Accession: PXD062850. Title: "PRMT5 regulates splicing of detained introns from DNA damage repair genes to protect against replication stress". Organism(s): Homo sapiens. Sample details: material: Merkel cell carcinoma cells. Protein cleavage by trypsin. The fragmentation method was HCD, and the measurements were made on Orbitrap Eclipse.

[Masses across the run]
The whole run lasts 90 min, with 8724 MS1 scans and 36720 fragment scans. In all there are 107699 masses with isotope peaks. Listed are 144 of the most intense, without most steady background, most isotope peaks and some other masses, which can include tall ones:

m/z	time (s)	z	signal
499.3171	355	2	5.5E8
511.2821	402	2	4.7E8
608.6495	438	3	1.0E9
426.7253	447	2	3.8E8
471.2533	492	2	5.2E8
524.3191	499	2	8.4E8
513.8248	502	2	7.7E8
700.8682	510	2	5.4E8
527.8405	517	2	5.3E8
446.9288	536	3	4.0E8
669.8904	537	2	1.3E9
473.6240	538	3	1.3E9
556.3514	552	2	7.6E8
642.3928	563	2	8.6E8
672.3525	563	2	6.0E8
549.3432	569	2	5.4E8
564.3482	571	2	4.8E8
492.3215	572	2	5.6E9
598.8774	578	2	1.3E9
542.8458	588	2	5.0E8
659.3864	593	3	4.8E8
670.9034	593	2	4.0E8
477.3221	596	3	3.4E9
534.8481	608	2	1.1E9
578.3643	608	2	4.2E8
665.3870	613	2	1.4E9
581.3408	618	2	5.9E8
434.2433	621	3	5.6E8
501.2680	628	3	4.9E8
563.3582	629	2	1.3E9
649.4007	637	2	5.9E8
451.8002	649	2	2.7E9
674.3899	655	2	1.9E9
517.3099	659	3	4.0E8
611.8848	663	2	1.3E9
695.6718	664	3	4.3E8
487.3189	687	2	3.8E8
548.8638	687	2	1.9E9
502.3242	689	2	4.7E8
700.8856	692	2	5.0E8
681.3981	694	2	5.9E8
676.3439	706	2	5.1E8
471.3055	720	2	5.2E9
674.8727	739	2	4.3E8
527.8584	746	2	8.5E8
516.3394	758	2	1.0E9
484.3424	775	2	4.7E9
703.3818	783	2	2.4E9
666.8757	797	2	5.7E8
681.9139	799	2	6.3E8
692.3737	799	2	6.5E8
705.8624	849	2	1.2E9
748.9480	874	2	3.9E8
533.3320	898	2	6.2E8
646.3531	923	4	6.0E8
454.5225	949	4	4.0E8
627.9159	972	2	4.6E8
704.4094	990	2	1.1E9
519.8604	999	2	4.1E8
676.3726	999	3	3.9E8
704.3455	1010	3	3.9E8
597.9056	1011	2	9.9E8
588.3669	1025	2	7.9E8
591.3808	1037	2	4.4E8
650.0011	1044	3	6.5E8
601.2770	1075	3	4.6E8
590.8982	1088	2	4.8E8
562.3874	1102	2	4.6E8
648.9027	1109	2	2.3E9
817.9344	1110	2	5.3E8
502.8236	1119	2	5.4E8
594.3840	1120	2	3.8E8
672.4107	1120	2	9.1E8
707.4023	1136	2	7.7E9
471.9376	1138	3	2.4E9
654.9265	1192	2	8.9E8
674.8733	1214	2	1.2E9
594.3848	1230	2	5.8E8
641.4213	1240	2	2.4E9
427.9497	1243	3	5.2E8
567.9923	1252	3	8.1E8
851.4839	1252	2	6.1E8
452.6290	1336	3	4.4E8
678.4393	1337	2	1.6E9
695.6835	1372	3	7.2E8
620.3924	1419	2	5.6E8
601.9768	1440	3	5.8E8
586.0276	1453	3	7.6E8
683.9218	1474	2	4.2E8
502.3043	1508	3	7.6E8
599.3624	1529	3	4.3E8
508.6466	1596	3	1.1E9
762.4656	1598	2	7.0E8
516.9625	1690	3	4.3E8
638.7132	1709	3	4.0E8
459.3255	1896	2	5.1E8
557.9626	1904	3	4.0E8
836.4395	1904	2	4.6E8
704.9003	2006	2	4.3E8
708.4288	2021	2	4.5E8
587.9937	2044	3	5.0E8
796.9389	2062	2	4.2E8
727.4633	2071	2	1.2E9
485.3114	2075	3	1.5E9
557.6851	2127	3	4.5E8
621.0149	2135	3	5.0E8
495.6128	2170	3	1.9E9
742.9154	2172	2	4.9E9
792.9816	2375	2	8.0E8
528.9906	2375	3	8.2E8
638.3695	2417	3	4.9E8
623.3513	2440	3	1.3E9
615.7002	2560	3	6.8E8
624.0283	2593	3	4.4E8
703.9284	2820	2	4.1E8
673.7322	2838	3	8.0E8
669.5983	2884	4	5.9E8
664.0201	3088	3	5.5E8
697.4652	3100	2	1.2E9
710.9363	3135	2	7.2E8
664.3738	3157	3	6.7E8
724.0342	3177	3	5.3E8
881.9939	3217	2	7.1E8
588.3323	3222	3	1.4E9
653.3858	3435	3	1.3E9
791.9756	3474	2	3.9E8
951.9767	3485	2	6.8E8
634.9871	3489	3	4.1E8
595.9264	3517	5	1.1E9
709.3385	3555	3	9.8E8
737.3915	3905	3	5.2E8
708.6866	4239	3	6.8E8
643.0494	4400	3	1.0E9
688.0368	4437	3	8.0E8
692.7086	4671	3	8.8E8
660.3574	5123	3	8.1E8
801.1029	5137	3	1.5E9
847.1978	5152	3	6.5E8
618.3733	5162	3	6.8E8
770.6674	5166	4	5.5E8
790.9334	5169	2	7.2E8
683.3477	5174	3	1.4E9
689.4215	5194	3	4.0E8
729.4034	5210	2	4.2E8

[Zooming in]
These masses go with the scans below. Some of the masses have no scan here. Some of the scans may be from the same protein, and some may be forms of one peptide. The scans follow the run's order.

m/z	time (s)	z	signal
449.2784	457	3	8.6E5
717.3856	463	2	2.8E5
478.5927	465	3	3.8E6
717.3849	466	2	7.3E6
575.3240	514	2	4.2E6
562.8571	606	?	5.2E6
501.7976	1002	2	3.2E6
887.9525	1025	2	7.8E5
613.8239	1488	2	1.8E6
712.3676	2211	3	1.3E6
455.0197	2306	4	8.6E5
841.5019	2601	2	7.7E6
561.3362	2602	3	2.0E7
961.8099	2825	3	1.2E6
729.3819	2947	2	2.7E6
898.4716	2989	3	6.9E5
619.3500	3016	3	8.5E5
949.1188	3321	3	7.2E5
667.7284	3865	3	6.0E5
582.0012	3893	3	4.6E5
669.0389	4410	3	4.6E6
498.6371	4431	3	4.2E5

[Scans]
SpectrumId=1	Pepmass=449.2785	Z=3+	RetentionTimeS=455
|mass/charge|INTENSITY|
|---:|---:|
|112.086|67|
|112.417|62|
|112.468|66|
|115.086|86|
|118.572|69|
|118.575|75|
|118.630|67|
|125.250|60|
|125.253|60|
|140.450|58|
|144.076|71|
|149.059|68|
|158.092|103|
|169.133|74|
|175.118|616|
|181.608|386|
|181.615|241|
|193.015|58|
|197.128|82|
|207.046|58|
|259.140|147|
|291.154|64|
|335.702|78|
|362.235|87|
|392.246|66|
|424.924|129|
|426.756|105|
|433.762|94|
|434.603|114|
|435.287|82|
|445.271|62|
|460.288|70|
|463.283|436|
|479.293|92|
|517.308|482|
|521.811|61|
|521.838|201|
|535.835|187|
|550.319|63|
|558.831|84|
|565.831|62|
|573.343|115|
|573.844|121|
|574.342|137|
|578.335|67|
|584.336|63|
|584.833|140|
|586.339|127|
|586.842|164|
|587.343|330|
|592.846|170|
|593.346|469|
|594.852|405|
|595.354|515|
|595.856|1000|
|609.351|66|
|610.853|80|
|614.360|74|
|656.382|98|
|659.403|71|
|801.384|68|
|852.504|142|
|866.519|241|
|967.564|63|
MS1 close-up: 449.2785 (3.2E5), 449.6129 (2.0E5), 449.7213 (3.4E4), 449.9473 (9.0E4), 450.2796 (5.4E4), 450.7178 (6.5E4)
Fragment matches: 175.12: y(1) | 517.31: y(5) | 463.28: b(2) | 866.52: y(8)-NH3 | 535.84: b(8)^2 | 259.14: y(2)-NH3 | 158.09: y(1)-NH3 | 433.76: y(8)-NH3^2 | 479.29: b(7)^2 | 362.24: b(1) | 435.29: a(2) | 335.70: y(6)-NH3^2 | 659.40: b(4) | 460.29: y(4) | 112.09: R-NH3 immonium | 967.56: y(9)-NH3 | 445.27: b(2)-H2O
What it could be:
#1 (tmtpro)-GTPVR(me)GAITR - leaning
Source protein: KH domain-containing, RNA-binding, signal transduction-associated protein 1 (KHDRBS1, Q07666), if the peptide is right

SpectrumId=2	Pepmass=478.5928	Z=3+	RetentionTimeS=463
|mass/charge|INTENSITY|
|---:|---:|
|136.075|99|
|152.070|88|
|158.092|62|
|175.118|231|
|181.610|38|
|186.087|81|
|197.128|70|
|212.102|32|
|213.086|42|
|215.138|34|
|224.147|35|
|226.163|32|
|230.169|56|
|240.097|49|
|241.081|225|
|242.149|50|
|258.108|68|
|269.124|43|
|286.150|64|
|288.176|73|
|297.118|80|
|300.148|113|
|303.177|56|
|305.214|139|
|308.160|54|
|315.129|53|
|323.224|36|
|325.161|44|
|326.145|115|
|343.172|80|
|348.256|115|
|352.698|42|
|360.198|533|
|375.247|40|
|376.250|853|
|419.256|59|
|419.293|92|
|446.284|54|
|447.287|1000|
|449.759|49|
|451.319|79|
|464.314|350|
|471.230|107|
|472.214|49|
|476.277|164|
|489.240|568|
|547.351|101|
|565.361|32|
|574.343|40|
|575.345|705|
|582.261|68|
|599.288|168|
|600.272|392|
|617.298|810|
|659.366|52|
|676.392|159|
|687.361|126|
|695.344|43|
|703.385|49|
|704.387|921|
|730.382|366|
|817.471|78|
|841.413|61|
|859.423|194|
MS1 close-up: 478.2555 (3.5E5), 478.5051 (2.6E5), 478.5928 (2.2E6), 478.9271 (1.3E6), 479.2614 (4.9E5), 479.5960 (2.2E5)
Fragment matches: 447.29: b(2) | 704.39: b(4) | 376.25: b(1) | 617.30: y(5) | 575.35: b(3) | 489.24: y(4) | 360.20: y(3) | 600.27: y(5)-NH3 | 730.38: y(6) | 175.12: y(1) | 859.42: y(7) | 599.29: y(5)-H2O | 676.39: a(4) | 305.21: cleaved tag | 687.36: b(4)-NH3 | 348.26: a(1) | 300.15: y(5)-H2O^2 | 471.23: y(4)-H2O | 547.35: a(3) | 419.29: a(2) | 186.09: internal GQ | 343.17: y(3)-NH3 | 297.12: internal QEG-H2O | 817.47: b(5) | 258.11: internal QE | 286.15: y(2)-NH3 | 158.09: y(1)-NH3 | 841.41: y(7)-H2O | 303.18: y(2) | 315.13: internal QEG | 242.15: internal LQ | 240.10: internal QE-H2O | 472.21: y(4)-NH3
What it could be:
#1 (tmtpro)-AAQELQEGQR - confident
Source protein: Cystathionine beta-synthase (CBS, P35520)

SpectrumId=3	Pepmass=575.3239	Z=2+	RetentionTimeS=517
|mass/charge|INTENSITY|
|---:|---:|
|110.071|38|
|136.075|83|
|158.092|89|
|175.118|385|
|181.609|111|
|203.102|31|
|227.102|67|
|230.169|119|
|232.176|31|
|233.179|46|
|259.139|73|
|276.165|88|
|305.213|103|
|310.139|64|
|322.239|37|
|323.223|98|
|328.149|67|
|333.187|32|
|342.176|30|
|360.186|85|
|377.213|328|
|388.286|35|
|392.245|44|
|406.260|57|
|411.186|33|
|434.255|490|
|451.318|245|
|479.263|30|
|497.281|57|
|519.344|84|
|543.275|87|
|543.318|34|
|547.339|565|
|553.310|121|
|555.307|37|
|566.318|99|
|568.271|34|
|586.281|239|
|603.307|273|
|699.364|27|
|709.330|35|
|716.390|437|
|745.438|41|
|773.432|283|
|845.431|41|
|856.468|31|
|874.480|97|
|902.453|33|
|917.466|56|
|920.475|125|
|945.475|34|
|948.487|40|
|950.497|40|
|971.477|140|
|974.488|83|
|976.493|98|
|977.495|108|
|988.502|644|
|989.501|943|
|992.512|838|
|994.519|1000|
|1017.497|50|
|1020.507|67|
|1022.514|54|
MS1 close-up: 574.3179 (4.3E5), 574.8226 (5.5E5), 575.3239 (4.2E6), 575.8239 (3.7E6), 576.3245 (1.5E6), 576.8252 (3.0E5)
Fragment matches: 547.34: b(2) | 434.26: b(1) | 716.39: y(6) | 175.12: y(1) | 377.21: y(3) | 773.43: b(4) | 603.31: y(5) | 586.28: y(5)-NH3 | 305.21: cleaved tag | 566.32: p-H2O^2 | 874.48: b(5) | 158.09: y(1)-NH3 | 276.17: y(2) | 360.19: y(3)-NH3 | 519.34: a(2) | 259.14: y(2)-NH3 | 328.15: internal PET | 310.14: internal PET-H2O | 406.26: a(1) | 745.44: a(4) | 856.47: b(5)-H2O | 699.36: y(6)-NH3
What it could be:
#1 (tmtpro)-EIPETTR - confident
Source protein: U4/U6 small nuclear ribonucleoprotein Prp4 (PRPF4, O43172)

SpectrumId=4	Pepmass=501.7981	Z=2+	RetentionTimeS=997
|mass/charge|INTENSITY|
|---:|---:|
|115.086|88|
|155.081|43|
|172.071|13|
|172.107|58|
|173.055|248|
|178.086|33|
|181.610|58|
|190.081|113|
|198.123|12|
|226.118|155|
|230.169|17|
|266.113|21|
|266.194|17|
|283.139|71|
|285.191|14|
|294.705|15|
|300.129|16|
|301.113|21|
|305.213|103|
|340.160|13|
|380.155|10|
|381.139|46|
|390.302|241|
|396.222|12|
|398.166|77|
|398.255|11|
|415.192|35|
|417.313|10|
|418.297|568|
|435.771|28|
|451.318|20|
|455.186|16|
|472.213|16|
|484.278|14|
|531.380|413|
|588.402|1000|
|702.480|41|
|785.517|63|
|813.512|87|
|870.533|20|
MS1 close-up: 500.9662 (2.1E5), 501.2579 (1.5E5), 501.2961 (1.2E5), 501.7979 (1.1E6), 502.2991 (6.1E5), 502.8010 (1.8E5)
Fragment matches: 588.40: b(3) | 418.30: b(1) | 531.38: b(2) | 173.06: y(2)-NH3 | 390.30: a(1) | 226.12: internal PQ | 190.08: y(2) | 305.21: cleaved tag | 813.51: b(5) | 398.17: y(4)-NH3 | 283.14: internal GPQ | 785.52: a(5) | 155.08: internal GP | 415.19: y(4) | 301.11: y(3)-NH3 | 870.53: b(6) | 472.21: y(5) | 300.13: y(3)-H2O | 455.19: y(5)-NH3 | 340.16: internal GPQG | 172.07: y(2)-H2O | 396.22: internal LGPQ | 198.12: internal PQ-CO
What it could be:
#1 (tmtpro)-ILGPQGN - confident
Source protein: KH domain-containing, RNA-binding, signal transduction-associated protein 1 (KHDRBS1, Q07666)

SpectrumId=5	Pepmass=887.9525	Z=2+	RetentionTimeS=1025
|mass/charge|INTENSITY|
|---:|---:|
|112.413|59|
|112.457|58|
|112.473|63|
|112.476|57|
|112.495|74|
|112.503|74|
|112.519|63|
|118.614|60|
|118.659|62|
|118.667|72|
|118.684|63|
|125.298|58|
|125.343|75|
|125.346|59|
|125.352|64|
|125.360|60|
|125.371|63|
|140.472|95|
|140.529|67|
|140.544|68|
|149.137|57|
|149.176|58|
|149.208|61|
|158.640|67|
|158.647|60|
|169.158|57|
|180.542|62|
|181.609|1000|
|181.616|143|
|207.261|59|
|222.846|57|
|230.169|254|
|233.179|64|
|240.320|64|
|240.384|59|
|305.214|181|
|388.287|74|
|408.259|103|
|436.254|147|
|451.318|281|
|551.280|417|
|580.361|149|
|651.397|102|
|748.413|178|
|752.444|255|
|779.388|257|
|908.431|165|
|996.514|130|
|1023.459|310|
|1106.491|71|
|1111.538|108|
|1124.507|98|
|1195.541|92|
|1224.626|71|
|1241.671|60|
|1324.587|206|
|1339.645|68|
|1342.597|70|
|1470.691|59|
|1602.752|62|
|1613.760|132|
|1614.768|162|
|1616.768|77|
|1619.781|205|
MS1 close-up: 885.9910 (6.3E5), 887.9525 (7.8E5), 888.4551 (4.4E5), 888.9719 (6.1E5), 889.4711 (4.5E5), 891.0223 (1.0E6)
Fragment matches: 551.28: b(2) | 1023.46: b(6) | 451.32: y(1) | 779.39: b(4) | 752.44: y(4) | 1324.59: b(9) | 305.21: cleaved tag | 908.43: b(5) | 580.36: y(2) | 436.25: b(1) | 996.51: y(6) | 1111.54: y(7) | 408.26: a(1) | 651.40: y(3) | 1124.51: b(7) | 1195.54: b(8) | 1106.49: b(7)-H2O | 1224.63: y(8) | 1339.65: y(9)
What it could be:
#1 (tmtpro)-MDLDEDTAEK(tmtpro) - confident
Source protein: 3-keto-steroid reductase/17-beta-hydroxysteroid dehydrogenase 7 (HSD17B7, P56937)

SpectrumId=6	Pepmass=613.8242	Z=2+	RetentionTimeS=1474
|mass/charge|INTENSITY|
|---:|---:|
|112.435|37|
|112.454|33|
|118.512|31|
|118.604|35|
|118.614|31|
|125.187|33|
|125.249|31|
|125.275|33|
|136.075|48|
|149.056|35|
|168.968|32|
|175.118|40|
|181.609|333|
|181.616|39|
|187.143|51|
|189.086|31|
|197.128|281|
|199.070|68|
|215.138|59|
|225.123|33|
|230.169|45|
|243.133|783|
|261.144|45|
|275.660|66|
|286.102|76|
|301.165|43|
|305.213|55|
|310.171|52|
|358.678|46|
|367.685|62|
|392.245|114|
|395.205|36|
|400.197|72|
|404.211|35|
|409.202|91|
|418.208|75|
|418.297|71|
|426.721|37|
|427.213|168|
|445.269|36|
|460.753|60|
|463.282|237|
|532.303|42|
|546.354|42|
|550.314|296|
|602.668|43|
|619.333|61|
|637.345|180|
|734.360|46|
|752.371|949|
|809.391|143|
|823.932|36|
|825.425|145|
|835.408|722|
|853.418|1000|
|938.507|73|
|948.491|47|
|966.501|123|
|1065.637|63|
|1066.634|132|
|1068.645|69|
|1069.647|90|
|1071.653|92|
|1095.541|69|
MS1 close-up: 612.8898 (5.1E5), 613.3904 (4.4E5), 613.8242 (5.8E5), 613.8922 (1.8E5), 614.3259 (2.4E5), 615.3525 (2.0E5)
Fragment matches: 853.42: b(6) | 752.37: b(5) | 243.13: y(2)-H2O | 835.41: y(8) | 550.31: b(3) | 197.13: internal TI-H2O | 463.28: b(2) | 637.35: b(4) | 825.43: a(6) | 966.50: b(7) | 392.25: b(1) | 938.51: a(7) | 1095.54: b(8) | 619.33: b(4)-H2O | 215.14: internal TI | 305.21: cleaved tag | 187.14: internal TI-CO | 948.49: b(7)-H2O | 734.36: b(5)-H2O | 261.14: y(2) | 532.30: b(3)-H2O | 445.27: b(2)-H2O
What it could be:
#1 (tmtpro)-SASSDTIEL - confident
Source protein: Proline-rich transmembrane protein 3 (PRRT3, Q5FWE3)

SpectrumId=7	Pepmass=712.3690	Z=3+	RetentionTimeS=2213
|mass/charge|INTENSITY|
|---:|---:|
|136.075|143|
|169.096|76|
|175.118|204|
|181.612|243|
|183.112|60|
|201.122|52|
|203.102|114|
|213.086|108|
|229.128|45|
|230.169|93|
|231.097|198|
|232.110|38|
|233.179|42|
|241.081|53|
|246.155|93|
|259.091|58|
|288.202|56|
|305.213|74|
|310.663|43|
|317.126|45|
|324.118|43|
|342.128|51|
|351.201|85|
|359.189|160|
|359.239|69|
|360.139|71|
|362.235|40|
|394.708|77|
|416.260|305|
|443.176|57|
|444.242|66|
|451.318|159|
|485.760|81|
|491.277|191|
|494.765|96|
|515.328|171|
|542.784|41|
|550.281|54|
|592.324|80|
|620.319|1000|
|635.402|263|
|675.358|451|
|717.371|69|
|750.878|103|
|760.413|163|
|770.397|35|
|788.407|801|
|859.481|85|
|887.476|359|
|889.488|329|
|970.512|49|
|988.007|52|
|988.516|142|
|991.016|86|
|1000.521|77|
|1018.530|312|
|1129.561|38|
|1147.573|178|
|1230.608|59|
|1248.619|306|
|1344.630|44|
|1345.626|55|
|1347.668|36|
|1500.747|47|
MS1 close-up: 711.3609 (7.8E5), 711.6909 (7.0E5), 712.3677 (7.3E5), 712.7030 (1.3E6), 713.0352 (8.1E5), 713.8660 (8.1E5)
Fragment matches: 620.32: b(3) | 788.41: b(5) | 675.36: y(6) | 887.48: b(6) | 889.49: y(8) | 1018.53: y(9) | 1248.62: y(11) | 416.26: y(4) | 175.12: y(1) | 231.10: internal TE | 491.28: b(2) | 1147.57: y(10) | 515.33: y(5) | 760.41: a(5) | 988.52: b(7) | 203.10: internal TE-CO | 213.09: internal TE-H2O | 246.16: y(2) | 859.48: a(6) | 592.32: a(3) | 1000.52: y(9)-H2O | 169.10: internal PA | 305.21: cleaved tag | 360.14: internal TEE | 359.24: y(3) | 717.37: b(4) | 183.11: internal VT-H2O | 1230.61: y(11)-H2O | 259.09: internal EE | 241.08: internal EE-H2O | 201.12: internal VT | 342.13: internal TEE-H2O | 970.51: b(7)-H2O | 317.13: internal C(cam)VG | 229.13: y(2)-NH3 | 362.24: b(1) | 1129.56: y(10)-H2O | 770.40: b(5)-H2O
What it could be:
#1 (tmtpro)-GEEPAVTEETLC(cam)VGLAR - confident
Source protein: Diphthine methyl ester synthase (DPH5, Q9H2P9)

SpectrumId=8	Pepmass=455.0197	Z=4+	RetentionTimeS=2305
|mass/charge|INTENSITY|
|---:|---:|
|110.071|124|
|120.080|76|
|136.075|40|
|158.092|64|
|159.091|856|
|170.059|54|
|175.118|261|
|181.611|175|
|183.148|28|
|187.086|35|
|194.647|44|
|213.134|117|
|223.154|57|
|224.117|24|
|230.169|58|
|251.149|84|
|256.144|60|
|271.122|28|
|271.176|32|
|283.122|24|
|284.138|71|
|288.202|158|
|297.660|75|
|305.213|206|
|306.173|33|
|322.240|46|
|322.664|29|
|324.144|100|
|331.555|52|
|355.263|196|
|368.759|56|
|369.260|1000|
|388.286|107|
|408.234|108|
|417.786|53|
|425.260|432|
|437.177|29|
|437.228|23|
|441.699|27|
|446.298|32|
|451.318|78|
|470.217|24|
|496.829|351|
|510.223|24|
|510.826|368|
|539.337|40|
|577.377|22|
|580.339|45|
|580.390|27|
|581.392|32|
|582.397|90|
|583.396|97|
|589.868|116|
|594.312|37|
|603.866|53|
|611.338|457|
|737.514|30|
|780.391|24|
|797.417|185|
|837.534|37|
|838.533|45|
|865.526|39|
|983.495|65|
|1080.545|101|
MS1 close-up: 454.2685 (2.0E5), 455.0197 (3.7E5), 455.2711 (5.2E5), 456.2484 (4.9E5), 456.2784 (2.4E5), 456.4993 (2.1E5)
Fragment matches: 369.26: b(1)^2 | 159.09: W immonium | 611.34: y(4) | 425.26: y(3) | 510.83: b(3)^2 | 175.12: y(1) | 305.21: cleaved tag | 797.42: y(5) | 288.20: y(2) | 110.07: H immonium | 213.13: y(3)^2 | 408.23: y(3)-NH3 | 1080.55: y(7) | 324.14: internal WH | 251.15: internal HL | 297.66: y(4)-NH3^2 | 284.14: internal PW | 983.50: y(6) | 158.09: y(1)-NH3 | 256.14: internal PW-CO | 223.15: internal HL-CO | 603.87: b(4)^2 | 417.79: b(2)^2 | 594.31: y(4)-NH3 | 306.17: y(4)^2 | 271.18: y(2)-NH3 | 737.51: b(1) | 510.22: internal WWH | 780.39: y(5)-NH3 | 470.22: internal PWW | 437.23: internal WHL
What it could be:
#1 (tmtpro)-K(tmtpro)PWWWHLR - confident
Source protein: Cystathionine beta-synthase (CBS, P35520)

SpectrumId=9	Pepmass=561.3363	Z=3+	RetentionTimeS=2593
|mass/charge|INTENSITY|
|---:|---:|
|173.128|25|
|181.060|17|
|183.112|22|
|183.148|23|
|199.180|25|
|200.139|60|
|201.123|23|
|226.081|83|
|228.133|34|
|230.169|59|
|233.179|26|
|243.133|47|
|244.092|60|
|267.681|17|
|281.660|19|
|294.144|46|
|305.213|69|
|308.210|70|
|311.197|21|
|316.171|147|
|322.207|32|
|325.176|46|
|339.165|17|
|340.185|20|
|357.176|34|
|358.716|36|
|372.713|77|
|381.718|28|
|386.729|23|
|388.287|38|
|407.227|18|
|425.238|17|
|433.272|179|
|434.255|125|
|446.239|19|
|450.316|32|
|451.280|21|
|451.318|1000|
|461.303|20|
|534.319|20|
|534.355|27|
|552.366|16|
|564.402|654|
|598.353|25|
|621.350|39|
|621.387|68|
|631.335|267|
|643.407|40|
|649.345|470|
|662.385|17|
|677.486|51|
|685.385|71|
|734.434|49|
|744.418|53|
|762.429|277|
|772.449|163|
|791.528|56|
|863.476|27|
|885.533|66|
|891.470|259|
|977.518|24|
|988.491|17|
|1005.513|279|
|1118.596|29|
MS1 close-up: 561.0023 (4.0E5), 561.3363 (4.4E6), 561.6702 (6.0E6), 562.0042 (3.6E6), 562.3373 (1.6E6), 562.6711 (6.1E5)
Fragment matches: 451.32: y(1) | 564.40: y(2) | 649.35: b(3) | 1005.51: b(6) | 762.43: b(4) | 631.34: b(3)-H2O | 891.47: b(5) | 434.26: b(1) | 226.08: internal EN-H2O | 305.21: cleaved tag | 200.14: internal NL-CO | 244.09: internal EN | 791.53: y(4) | 744.42: b(4)-H2O | 677.49: y(3) | 734.43: a(4) | 243.13: internal LE | 621.35: a(3) | 228.13: internal NL | 357.18: internal LEN | 1118.60: b(7) | 863.48: a(5) | 173.13: internal SL-CO | 977.52: a(6) | 201.12: internal SL | 183.11: internal SL-H2O | 534.32: a(2) | 339.17: internal LEN-H2O | 988.49: b(6)-NH3
What it could be:
#1 (tmtpro)-EQSLENLIK(tmtpro) - confident
Source protein: Diphthine methyl ester synthase (DPH5, Q9H2P9)
Probably mixed in: (tmtpro)-QPIELLSM(ox)K(tmtpro) (3+, m/z 561.67): 598.35: y(2) | 643.41: b(3) | 685.39: y(3) | 772.45: b(4) | 885.53: b(5)

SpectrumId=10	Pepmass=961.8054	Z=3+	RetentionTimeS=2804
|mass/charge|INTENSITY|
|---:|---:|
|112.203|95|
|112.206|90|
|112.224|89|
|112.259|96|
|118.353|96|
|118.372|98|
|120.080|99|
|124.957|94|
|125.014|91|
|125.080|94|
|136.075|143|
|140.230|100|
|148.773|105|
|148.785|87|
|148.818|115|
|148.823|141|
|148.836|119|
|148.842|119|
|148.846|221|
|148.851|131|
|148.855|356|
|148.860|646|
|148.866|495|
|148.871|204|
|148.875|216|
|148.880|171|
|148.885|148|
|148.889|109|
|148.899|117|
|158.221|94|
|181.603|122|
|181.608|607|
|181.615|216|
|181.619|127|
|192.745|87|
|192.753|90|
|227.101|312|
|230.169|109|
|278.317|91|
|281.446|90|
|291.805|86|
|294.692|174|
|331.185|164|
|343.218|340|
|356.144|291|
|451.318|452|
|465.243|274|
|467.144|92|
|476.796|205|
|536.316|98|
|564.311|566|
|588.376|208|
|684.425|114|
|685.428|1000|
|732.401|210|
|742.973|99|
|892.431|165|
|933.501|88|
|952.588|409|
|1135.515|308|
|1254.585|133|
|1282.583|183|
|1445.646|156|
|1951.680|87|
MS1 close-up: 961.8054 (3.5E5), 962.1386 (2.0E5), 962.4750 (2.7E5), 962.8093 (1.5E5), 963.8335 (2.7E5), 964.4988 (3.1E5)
Fragment matches: 685.43: y(3) | 564.31: b(2) | 451.32: y(1) | 952.59: y(6) | 343.22: y(3)^2 | 1135.52: b(8) | 356.14: internal PEE | 465.24: b(1) | 732.40: b(4) | 588.38: y(2) | 476.80: y(6)^2 | 1282.58: b(9) | 294.69: y(2)^2 | 892.43: b(5) | 1445.65: b(10) | 136.08: Y immonium | 1254.59: a(9) | 120.08: F immonium | 536.32: a(2)
What it could be:
#1 (tmtpro)-C(cam)VPAC(cam)GEGFYPEEMPGLPHK(tmtpro) - confident
Source protein: Proprotein convertase subtilisin/kexin type 6 (PCSK6, P29122)

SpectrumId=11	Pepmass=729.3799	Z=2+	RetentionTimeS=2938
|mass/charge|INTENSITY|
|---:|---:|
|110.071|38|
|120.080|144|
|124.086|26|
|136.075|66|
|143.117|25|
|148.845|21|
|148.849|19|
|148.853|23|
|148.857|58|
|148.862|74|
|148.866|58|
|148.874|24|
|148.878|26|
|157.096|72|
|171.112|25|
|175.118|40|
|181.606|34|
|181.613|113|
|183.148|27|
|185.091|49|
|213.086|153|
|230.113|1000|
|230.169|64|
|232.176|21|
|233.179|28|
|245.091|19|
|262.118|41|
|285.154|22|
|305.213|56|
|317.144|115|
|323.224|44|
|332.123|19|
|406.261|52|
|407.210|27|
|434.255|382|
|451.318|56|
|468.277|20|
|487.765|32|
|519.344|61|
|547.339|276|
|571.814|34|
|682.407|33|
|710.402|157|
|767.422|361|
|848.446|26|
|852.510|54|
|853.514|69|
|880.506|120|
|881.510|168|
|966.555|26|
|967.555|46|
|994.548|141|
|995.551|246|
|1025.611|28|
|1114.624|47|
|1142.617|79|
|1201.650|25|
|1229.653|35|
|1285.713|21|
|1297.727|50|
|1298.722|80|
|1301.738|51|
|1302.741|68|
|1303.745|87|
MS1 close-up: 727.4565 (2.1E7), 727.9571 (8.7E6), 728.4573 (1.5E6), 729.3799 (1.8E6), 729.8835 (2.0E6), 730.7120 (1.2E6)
Fragment matches: 230.11: y(2) | 434.26: b(1) | 767.42: b(4) | 547.34: b(2) | 710.40: b(3) | 213.09: y(2)-NH3 | 120.08: F immonium | 994.55: b(6) | 880.51: b(5) | 317.14: y(3) | 157.10: internal SP-CO | 136.08: Y immonium | 519.34: a(2) | 305.21: cleaved tag | 852.51: a(5) | 406.26: a(1) | 185.09: internal SP | 262.12: internal NF | 682.41: a(3) | 966.56: a(6) | 171.11: internal GI | 143.12: internal GI-CO | 285.15: internal GIN
What it could be:
#1 (tmtpro)-EIYGINFSPN - confident
Source protein: U4/U6 small nuclear ribonucleoprotein Prp4 (PRPF4, O43172)

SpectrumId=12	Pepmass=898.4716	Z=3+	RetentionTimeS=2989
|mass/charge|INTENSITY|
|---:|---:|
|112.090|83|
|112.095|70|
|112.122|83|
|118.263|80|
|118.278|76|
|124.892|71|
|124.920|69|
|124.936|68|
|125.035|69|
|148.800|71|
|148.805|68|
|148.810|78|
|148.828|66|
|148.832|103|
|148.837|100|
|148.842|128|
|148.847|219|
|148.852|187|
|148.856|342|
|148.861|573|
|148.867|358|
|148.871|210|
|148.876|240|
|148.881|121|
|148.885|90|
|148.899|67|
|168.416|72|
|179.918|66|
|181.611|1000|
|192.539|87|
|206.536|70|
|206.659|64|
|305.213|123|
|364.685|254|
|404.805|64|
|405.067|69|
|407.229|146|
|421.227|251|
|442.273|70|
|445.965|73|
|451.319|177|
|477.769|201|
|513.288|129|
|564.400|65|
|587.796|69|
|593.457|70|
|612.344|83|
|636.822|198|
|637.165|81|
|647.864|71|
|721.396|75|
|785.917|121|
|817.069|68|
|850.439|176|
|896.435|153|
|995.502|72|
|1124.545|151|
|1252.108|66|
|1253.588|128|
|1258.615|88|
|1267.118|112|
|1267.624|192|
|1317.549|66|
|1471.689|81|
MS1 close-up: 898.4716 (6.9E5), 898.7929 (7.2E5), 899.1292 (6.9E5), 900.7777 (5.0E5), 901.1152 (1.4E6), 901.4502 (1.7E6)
Fragment matches: 364.69: b(4)^2 | 421.23: b(5)^2 | 477.77: b(6)^2 | 451.32: y(1) | 513.29: b(7)^2 | 305.21: cleaved tag | 442.27: b(1) | 564.40: y(2)
What it could be:
#1 (tmtpro)-HGNDLLAMDAIQGC(cam)DVNLK(tmtpro) isolated at M+1 - fairly confident
Source protein: Puratrophin-1 (PLEKHG4, Q58EX7)

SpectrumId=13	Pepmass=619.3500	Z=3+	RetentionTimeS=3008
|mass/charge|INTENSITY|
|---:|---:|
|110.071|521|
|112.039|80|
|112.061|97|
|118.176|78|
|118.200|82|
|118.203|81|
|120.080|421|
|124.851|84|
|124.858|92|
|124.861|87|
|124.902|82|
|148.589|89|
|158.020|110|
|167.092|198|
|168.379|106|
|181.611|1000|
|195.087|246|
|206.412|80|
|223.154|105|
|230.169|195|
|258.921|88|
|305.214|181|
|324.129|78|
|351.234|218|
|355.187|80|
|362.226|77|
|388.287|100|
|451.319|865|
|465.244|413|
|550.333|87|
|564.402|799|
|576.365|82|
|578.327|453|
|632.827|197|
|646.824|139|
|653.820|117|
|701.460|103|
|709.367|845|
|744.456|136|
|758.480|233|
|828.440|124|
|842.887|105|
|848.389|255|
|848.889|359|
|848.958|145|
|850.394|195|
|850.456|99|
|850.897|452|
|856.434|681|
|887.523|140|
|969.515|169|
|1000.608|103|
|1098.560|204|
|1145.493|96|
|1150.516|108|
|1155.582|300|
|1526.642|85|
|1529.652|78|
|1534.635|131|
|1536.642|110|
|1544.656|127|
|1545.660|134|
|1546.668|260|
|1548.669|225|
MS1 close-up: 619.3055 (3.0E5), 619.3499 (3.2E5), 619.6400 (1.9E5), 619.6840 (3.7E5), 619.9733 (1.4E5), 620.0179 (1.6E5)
Fragment matches: 451.32: y(1) | 709.37: b(3) | 564.40: y(2) | 856.43: b(4) | 110.07: H immonium | 578.33: b(2) | 120.08: F immonium | 465.24: b(1) | 1155.58: b(7) | 195.09: internal GH | 758.48: y(4) | 351.23: y(3)^2 | 1098.56: b(6) | 167.09: internal GH-CO | 305.21: cleaved tag | 969.52: b(5) | 887.52: y(5) | 646.82: b(8)^2 | 828.44: a(4) | 1000.61: y(6) | 701.46: y(3) | 550.33: a(2) | 324.13: internal EGH
What it could be:
#1 (tmtpro)-C(cam)IMFLEGHLK(tmtpro) - confident
Source protein: U4/U6 small nuclear ribonucleoprotein Prp4 (PRPF4, O43172)

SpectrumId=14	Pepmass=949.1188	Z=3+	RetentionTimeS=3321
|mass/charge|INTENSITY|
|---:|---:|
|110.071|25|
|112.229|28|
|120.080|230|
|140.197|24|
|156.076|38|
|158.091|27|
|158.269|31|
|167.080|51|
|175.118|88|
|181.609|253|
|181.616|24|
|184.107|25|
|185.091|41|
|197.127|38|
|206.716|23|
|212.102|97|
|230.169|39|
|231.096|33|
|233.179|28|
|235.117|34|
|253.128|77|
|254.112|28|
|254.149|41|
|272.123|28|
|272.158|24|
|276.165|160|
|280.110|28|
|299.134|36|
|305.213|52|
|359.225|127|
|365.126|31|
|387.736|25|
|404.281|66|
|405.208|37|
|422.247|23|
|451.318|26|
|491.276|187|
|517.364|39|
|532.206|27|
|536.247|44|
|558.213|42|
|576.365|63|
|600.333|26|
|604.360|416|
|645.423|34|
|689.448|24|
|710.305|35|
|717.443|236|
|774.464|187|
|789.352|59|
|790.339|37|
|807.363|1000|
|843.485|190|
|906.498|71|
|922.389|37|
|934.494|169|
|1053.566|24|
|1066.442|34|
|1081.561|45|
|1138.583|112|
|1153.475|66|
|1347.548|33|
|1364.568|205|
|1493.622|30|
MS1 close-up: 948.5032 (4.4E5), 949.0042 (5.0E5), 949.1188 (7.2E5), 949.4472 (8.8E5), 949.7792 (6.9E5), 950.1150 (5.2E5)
Fragment matches: 807.36: y(7) | 604.36: b(3) | 717.44: b(4) | 120.08: F immonium | 1364.57: y(13) | 491.28: b(2) | 774.46: b(5) | 934.49: b(6) | 276.17: y(2) | 1138.58: b(8) | 212.10: internal PN | 175.12: y(1) | 906.50: a(6) | 1153.48: y(11) | 576.37: a(3) | 789.35: y(7)-H2O | 305.21: cleaved tag | 167.08: internal PS-H2O | 1081.56: b(7) | 536.25: y(4) | 558.21: internal PNSGSD | 185.09: internal PS | 254.15: internal GLT-H2O | 405.21: y(3) | 922.39: y(8) | 790.34: y(7)-NH3 | 299.13: internal PNS | 710.31: y(6) | 1066.44: y(10) | 231.10: internal TE | 1347.55: y(13)-NH3 | 365.13: internal GC(cam)F | 1493.62: y(14) | 254.11: internal PSS-H2O | 272.12: internal PSS | 158.09: y(1)-NH3 | 532.21: internal PSSME | 184.11: internal PN-CO | 272.16: internal GLT | 1053.57: a(7) | 689.45: a(4)
What it could be:
#1 (tmtpro)-GELLGC(cam)FGLTEPNSGSDPSSMETR - fairly confident
Source protein: Glutaryl-CoA dehydrogenase, mitochondrial (GCDH, Q92947)

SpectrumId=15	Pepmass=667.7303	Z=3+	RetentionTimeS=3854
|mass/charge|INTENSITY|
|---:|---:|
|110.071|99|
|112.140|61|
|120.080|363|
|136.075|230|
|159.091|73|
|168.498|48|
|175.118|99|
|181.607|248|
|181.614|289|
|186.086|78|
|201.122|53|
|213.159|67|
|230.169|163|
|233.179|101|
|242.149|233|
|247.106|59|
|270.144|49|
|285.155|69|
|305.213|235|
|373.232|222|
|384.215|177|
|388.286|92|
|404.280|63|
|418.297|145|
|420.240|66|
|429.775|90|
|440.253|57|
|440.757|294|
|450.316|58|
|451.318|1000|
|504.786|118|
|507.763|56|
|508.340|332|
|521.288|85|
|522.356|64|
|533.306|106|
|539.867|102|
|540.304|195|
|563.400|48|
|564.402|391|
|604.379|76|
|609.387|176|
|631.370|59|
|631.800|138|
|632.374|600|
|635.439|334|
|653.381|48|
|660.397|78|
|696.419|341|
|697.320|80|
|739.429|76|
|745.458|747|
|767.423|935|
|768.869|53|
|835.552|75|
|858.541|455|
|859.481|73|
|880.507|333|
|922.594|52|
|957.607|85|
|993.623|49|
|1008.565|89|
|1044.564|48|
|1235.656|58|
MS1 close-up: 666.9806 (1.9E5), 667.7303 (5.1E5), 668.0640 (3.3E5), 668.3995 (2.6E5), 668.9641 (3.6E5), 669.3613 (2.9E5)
Fragment matches: 451.32: y(1) | 767.42: b(4) | 564.40: y(2) | 120.08: F immonium | 635.44: y(3) | 880.51: b(5) | 305.21: cleaved tag | 1008.57: b(6) | 521.29: b(2) | 739.43: a(4) | 835.55: y(5) | 420.24: b(1) | 1235.66: b(9)-H2O | 922.59: y(6) | 993.62: y(7)
What it could be:
#1 (tmtpro)-DTFVLQASSLAIK(tmtpro) - confident
Source protein: Puratrophin-1 (PLEKHG4, Q58EX7)

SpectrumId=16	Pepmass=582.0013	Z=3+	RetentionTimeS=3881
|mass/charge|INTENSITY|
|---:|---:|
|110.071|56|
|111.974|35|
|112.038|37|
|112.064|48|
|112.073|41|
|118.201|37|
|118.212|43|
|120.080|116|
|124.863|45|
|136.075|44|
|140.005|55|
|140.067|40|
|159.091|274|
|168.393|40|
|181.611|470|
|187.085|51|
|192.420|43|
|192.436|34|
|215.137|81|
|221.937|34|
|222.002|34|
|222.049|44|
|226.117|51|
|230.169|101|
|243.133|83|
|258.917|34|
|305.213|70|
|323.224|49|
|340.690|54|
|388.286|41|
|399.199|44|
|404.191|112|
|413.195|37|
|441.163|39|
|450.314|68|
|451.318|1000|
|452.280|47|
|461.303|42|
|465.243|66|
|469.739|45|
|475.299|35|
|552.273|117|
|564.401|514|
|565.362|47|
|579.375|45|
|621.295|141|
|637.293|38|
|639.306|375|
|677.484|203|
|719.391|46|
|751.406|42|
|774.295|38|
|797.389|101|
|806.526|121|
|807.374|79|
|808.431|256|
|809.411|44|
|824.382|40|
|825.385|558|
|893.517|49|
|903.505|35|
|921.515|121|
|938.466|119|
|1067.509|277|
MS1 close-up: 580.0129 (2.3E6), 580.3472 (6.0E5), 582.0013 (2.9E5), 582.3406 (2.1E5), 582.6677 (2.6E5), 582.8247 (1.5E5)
Fragment matches: 451.32: y(1) | 825.39: b(4) | 564.40: y(2) | 639.31: b(3) | 1067.51: b(6) | 159.09: W immonium | 677.48: y(3) | 621.30: b(3)-H2O | 806.53: y(4) | 938.47: b(5) | 552.27: b(2) | 797.39: a(4) | 243.13: internal IE | 215.14: internal IE-CO | 807.37: b(4)-H2O | 305.21: cleaved tag | 465.24: b(1)
What it could be:
#1 (tmtpro)-C(cam)SSWIELIK(tmtpro) - confident
Source protein: Isoform 2 of C2 domain-containing protein 5 (C2CD5, Q86YS7-2) (or a close relative)

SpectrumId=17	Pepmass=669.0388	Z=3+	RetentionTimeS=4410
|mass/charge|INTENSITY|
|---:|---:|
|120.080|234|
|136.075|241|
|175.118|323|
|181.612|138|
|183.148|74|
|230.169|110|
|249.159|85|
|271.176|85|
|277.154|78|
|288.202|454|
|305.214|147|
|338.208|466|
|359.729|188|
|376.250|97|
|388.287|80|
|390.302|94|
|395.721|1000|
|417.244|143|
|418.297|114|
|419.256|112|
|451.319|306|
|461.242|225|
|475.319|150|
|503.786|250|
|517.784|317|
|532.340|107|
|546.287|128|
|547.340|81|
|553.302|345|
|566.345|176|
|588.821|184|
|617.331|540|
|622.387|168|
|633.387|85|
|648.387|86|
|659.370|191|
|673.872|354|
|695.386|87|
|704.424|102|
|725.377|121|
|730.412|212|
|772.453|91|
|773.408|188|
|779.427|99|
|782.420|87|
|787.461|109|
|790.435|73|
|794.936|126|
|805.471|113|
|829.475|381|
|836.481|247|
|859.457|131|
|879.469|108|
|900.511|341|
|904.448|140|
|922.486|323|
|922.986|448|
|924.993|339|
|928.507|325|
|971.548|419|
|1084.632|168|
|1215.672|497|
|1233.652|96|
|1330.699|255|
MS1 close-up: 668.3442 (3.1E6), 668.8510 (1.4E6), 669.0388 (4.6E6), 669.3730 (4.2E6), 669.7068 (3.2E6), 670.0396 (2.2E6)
Fragment matches: 395.72: b(4)^2 | 617.33: b(9)^2 | 1215.67: y(11) | 338.21: b(3)^2 | 288.20: y(2) | 971.55: y(9) | 829.48: y(7) | 673.87: b(10)^2 | 553.30: b(7)^2 | 900.51: y(8) | 175.12: y(1) | 517.78: b(6)^2 | 1330.70: y(12) | 461.24: b(5)^2 | 730.41: b(11)^2 | 659.37: y(5) | 773.41: b(4)-NH3 | 588.82: b(8)^2 | 1084.63: y(10) | 305.21: cleaved tag | 417.24: y(3) | 904.45: b(5)-NH3 | 859.46: b(13)^2 | 546.29: y(4) | 794.94: b(12)^2 | 1233.65: b(9) | 772.45: y(6) | 271.18: y(2)-NH3 | 790.44: b(4)
What it could be:
#1 (tmtpro)-RVDDMLAAGLLEELR - confident
Source protein: tRNA dimethylallyltransferase (TRIT1, Q9H3H1)

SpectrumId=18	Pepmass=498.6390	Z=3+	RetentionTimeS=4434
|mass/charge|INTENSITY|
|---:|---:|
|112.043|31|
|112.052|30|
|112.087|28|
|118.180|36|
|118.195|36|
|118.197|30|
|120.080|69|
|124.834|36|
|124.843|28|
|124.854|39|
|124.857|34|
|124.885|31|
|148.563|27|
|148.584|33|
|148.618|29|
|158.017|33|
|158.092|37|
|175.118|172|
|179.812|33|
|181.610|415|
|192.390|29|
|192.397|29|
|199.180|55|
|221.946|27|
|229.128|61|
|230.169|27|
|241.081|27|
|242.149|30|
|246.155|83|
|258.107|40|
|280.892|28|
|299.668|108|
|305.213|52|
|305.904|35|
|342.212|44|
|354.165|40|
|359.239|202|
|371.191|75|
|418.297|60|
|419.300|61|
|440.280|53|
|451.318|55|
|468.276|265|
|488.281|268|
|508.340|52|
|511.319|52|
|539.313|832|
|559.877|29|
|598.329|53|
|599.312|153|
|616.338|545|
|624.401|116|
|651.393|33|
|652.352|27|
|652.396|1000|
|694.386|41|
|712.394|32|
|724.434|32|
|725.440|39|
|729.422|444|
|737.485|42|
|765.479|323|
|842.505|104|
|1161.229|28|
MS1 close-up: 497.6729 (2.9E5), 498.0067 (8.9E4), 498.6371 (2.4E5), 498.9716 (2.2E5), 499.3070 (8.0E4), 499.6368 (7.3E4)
Fragment matches: 652.40: b(3) | 539.31: b(2) | 616.34: y(5) | 729.42: y(6) | 765.48: b(4) | 488.28: y(4) | 468.28: b(1) | 359.24: y(3) | 175.12: y(1) | 599.31: y(5)-NH3 | 624.40: a(3) | 299.67: y(5)-H2O^2 | 842.51: y(7) | 246.16: y(2) | 371.19: internal LQE | 229.13: y(2)-NH3 | 440.28: a(1) | 598.33: y(5)-H2O | 305.21: cleaved tag | 511.32: a(2) | 342.21: y(3)-NH3 | 737.49: a(4) | 258.11: internal QE | 158.09: y(1)-NH3 | 712.39: y(6)-NH3 | 242.15: internal LQ | 112.09: R-NH3 immonium
What it could be:
#1 (tmtpro)-YALLLQELAR - confident
Source protein: Puratrophin-1 (PLEKHG4, Q58EX7)

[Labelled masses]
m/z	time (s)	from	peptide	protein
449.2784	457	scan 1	(tmtpro)-GTPVR(me)GAITR (uncertain)	KHDRBS1, if the peptide is right
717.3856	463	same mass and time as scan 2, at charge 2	(tmtpro)-AAQELQEGQR	CBS
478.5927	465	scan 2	(tmtpro)-AAQELQEGQR	CBS
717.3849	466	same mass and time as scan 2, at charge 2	(tmtpro)-AAQELQEGQR	CBS
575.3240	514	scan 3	(tmtpro)-EIPETTR	PRPF4
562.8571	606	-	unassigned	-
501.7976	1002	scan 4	(tmtpro)-ILGPQGN	KHDRBS1
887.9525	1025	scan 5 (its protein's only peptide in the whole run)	(tmtpro)-MDLDEDTAEK(tmtpro)	HSD17B7 (rests on one peptide)
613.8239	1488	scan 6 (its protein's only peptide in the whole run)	(tmtpro)-SASSDTIEL	PRRT3 (rests on one peptide)
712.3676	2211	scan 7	(tmtpro)-GEEPAVTEETLC(cam)VGLAR	DPH5
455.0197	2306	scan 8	(tmtpro)-K(tmtpro)PWWWHLR	CBS
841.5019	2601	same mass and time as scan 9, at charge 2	(tmtpro)-EQSLENLIK(tmtpro)	DPH5
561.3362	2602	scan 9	(tmtpro)-EQSLENLIK(tmtpro)	DPH5
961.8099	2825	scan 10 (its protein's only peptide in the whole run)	(tmtpro)-C(cam)VPAC(cam)GEGFYPEEMPGLPHK(tmtpro)	PCSK6 (rests on one peptide)
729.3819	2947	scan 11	(tmtpro)-EIYGINFSPN	PRPF4
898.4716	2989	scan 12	(tmtpro)-HGNDLLAMDAIQGC(cam)DVNLK(tmtpro) isolated at M+1	PLEKHG4
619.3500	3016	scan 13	(tmtpro)-C(cam)IMFLEGHLK(tmtpro)	PRPF4
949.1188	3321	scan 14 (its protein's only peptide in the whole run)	(tmtpro)-GELLGC(cam)FGLTEPNSGSDPSSMETR	GCDH (rests on one peptide)
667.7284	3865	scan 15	(tmtpro)-DTFVLQASSLAIK(tmtpro)	PLEKHG4
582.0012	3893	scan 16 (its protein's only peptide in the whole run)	(tmtpro)-C(cam)SSWIELIK(tmtpro)	C2CD5 (or a close relative) (rests on one peptide)
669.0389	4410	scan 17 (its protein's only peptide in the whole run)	(tmtpro)-RVDDMLAAGLLEELR	TRIT1 (rests on one peptide)
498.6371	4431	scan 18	(tmtpro)-YALLLQELAR	PLEKHG4

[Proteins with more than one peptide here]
- Scans 2 and 8: 2 peptides of Cystathionine beta-synthase (CBS, P35520). These scans cover residues 360-369 and 406-413 of its 551 residues.
- Scans 3, 11 and 13: 3 peptides of U4/U6 small nuclear ribonucleoprotein Prp4 (PRPF4, O43172). These scans cover residues 201-207 and 399-418 of its 522 residues.
- Scans 7 and 9: 2 peptides of Diphthine methyl ester synthase (DPH5, Q9H2P9). These scans cover residues 169-177 and 208-224 of its 285 residues.
- Scans 12, 15 and 18: 3 peptides of Puratrophin-1 (PLEKHG4, Q58EX7). These scans cover residues 870-879, 904-922 and 1003-1015 of its 1191 residues.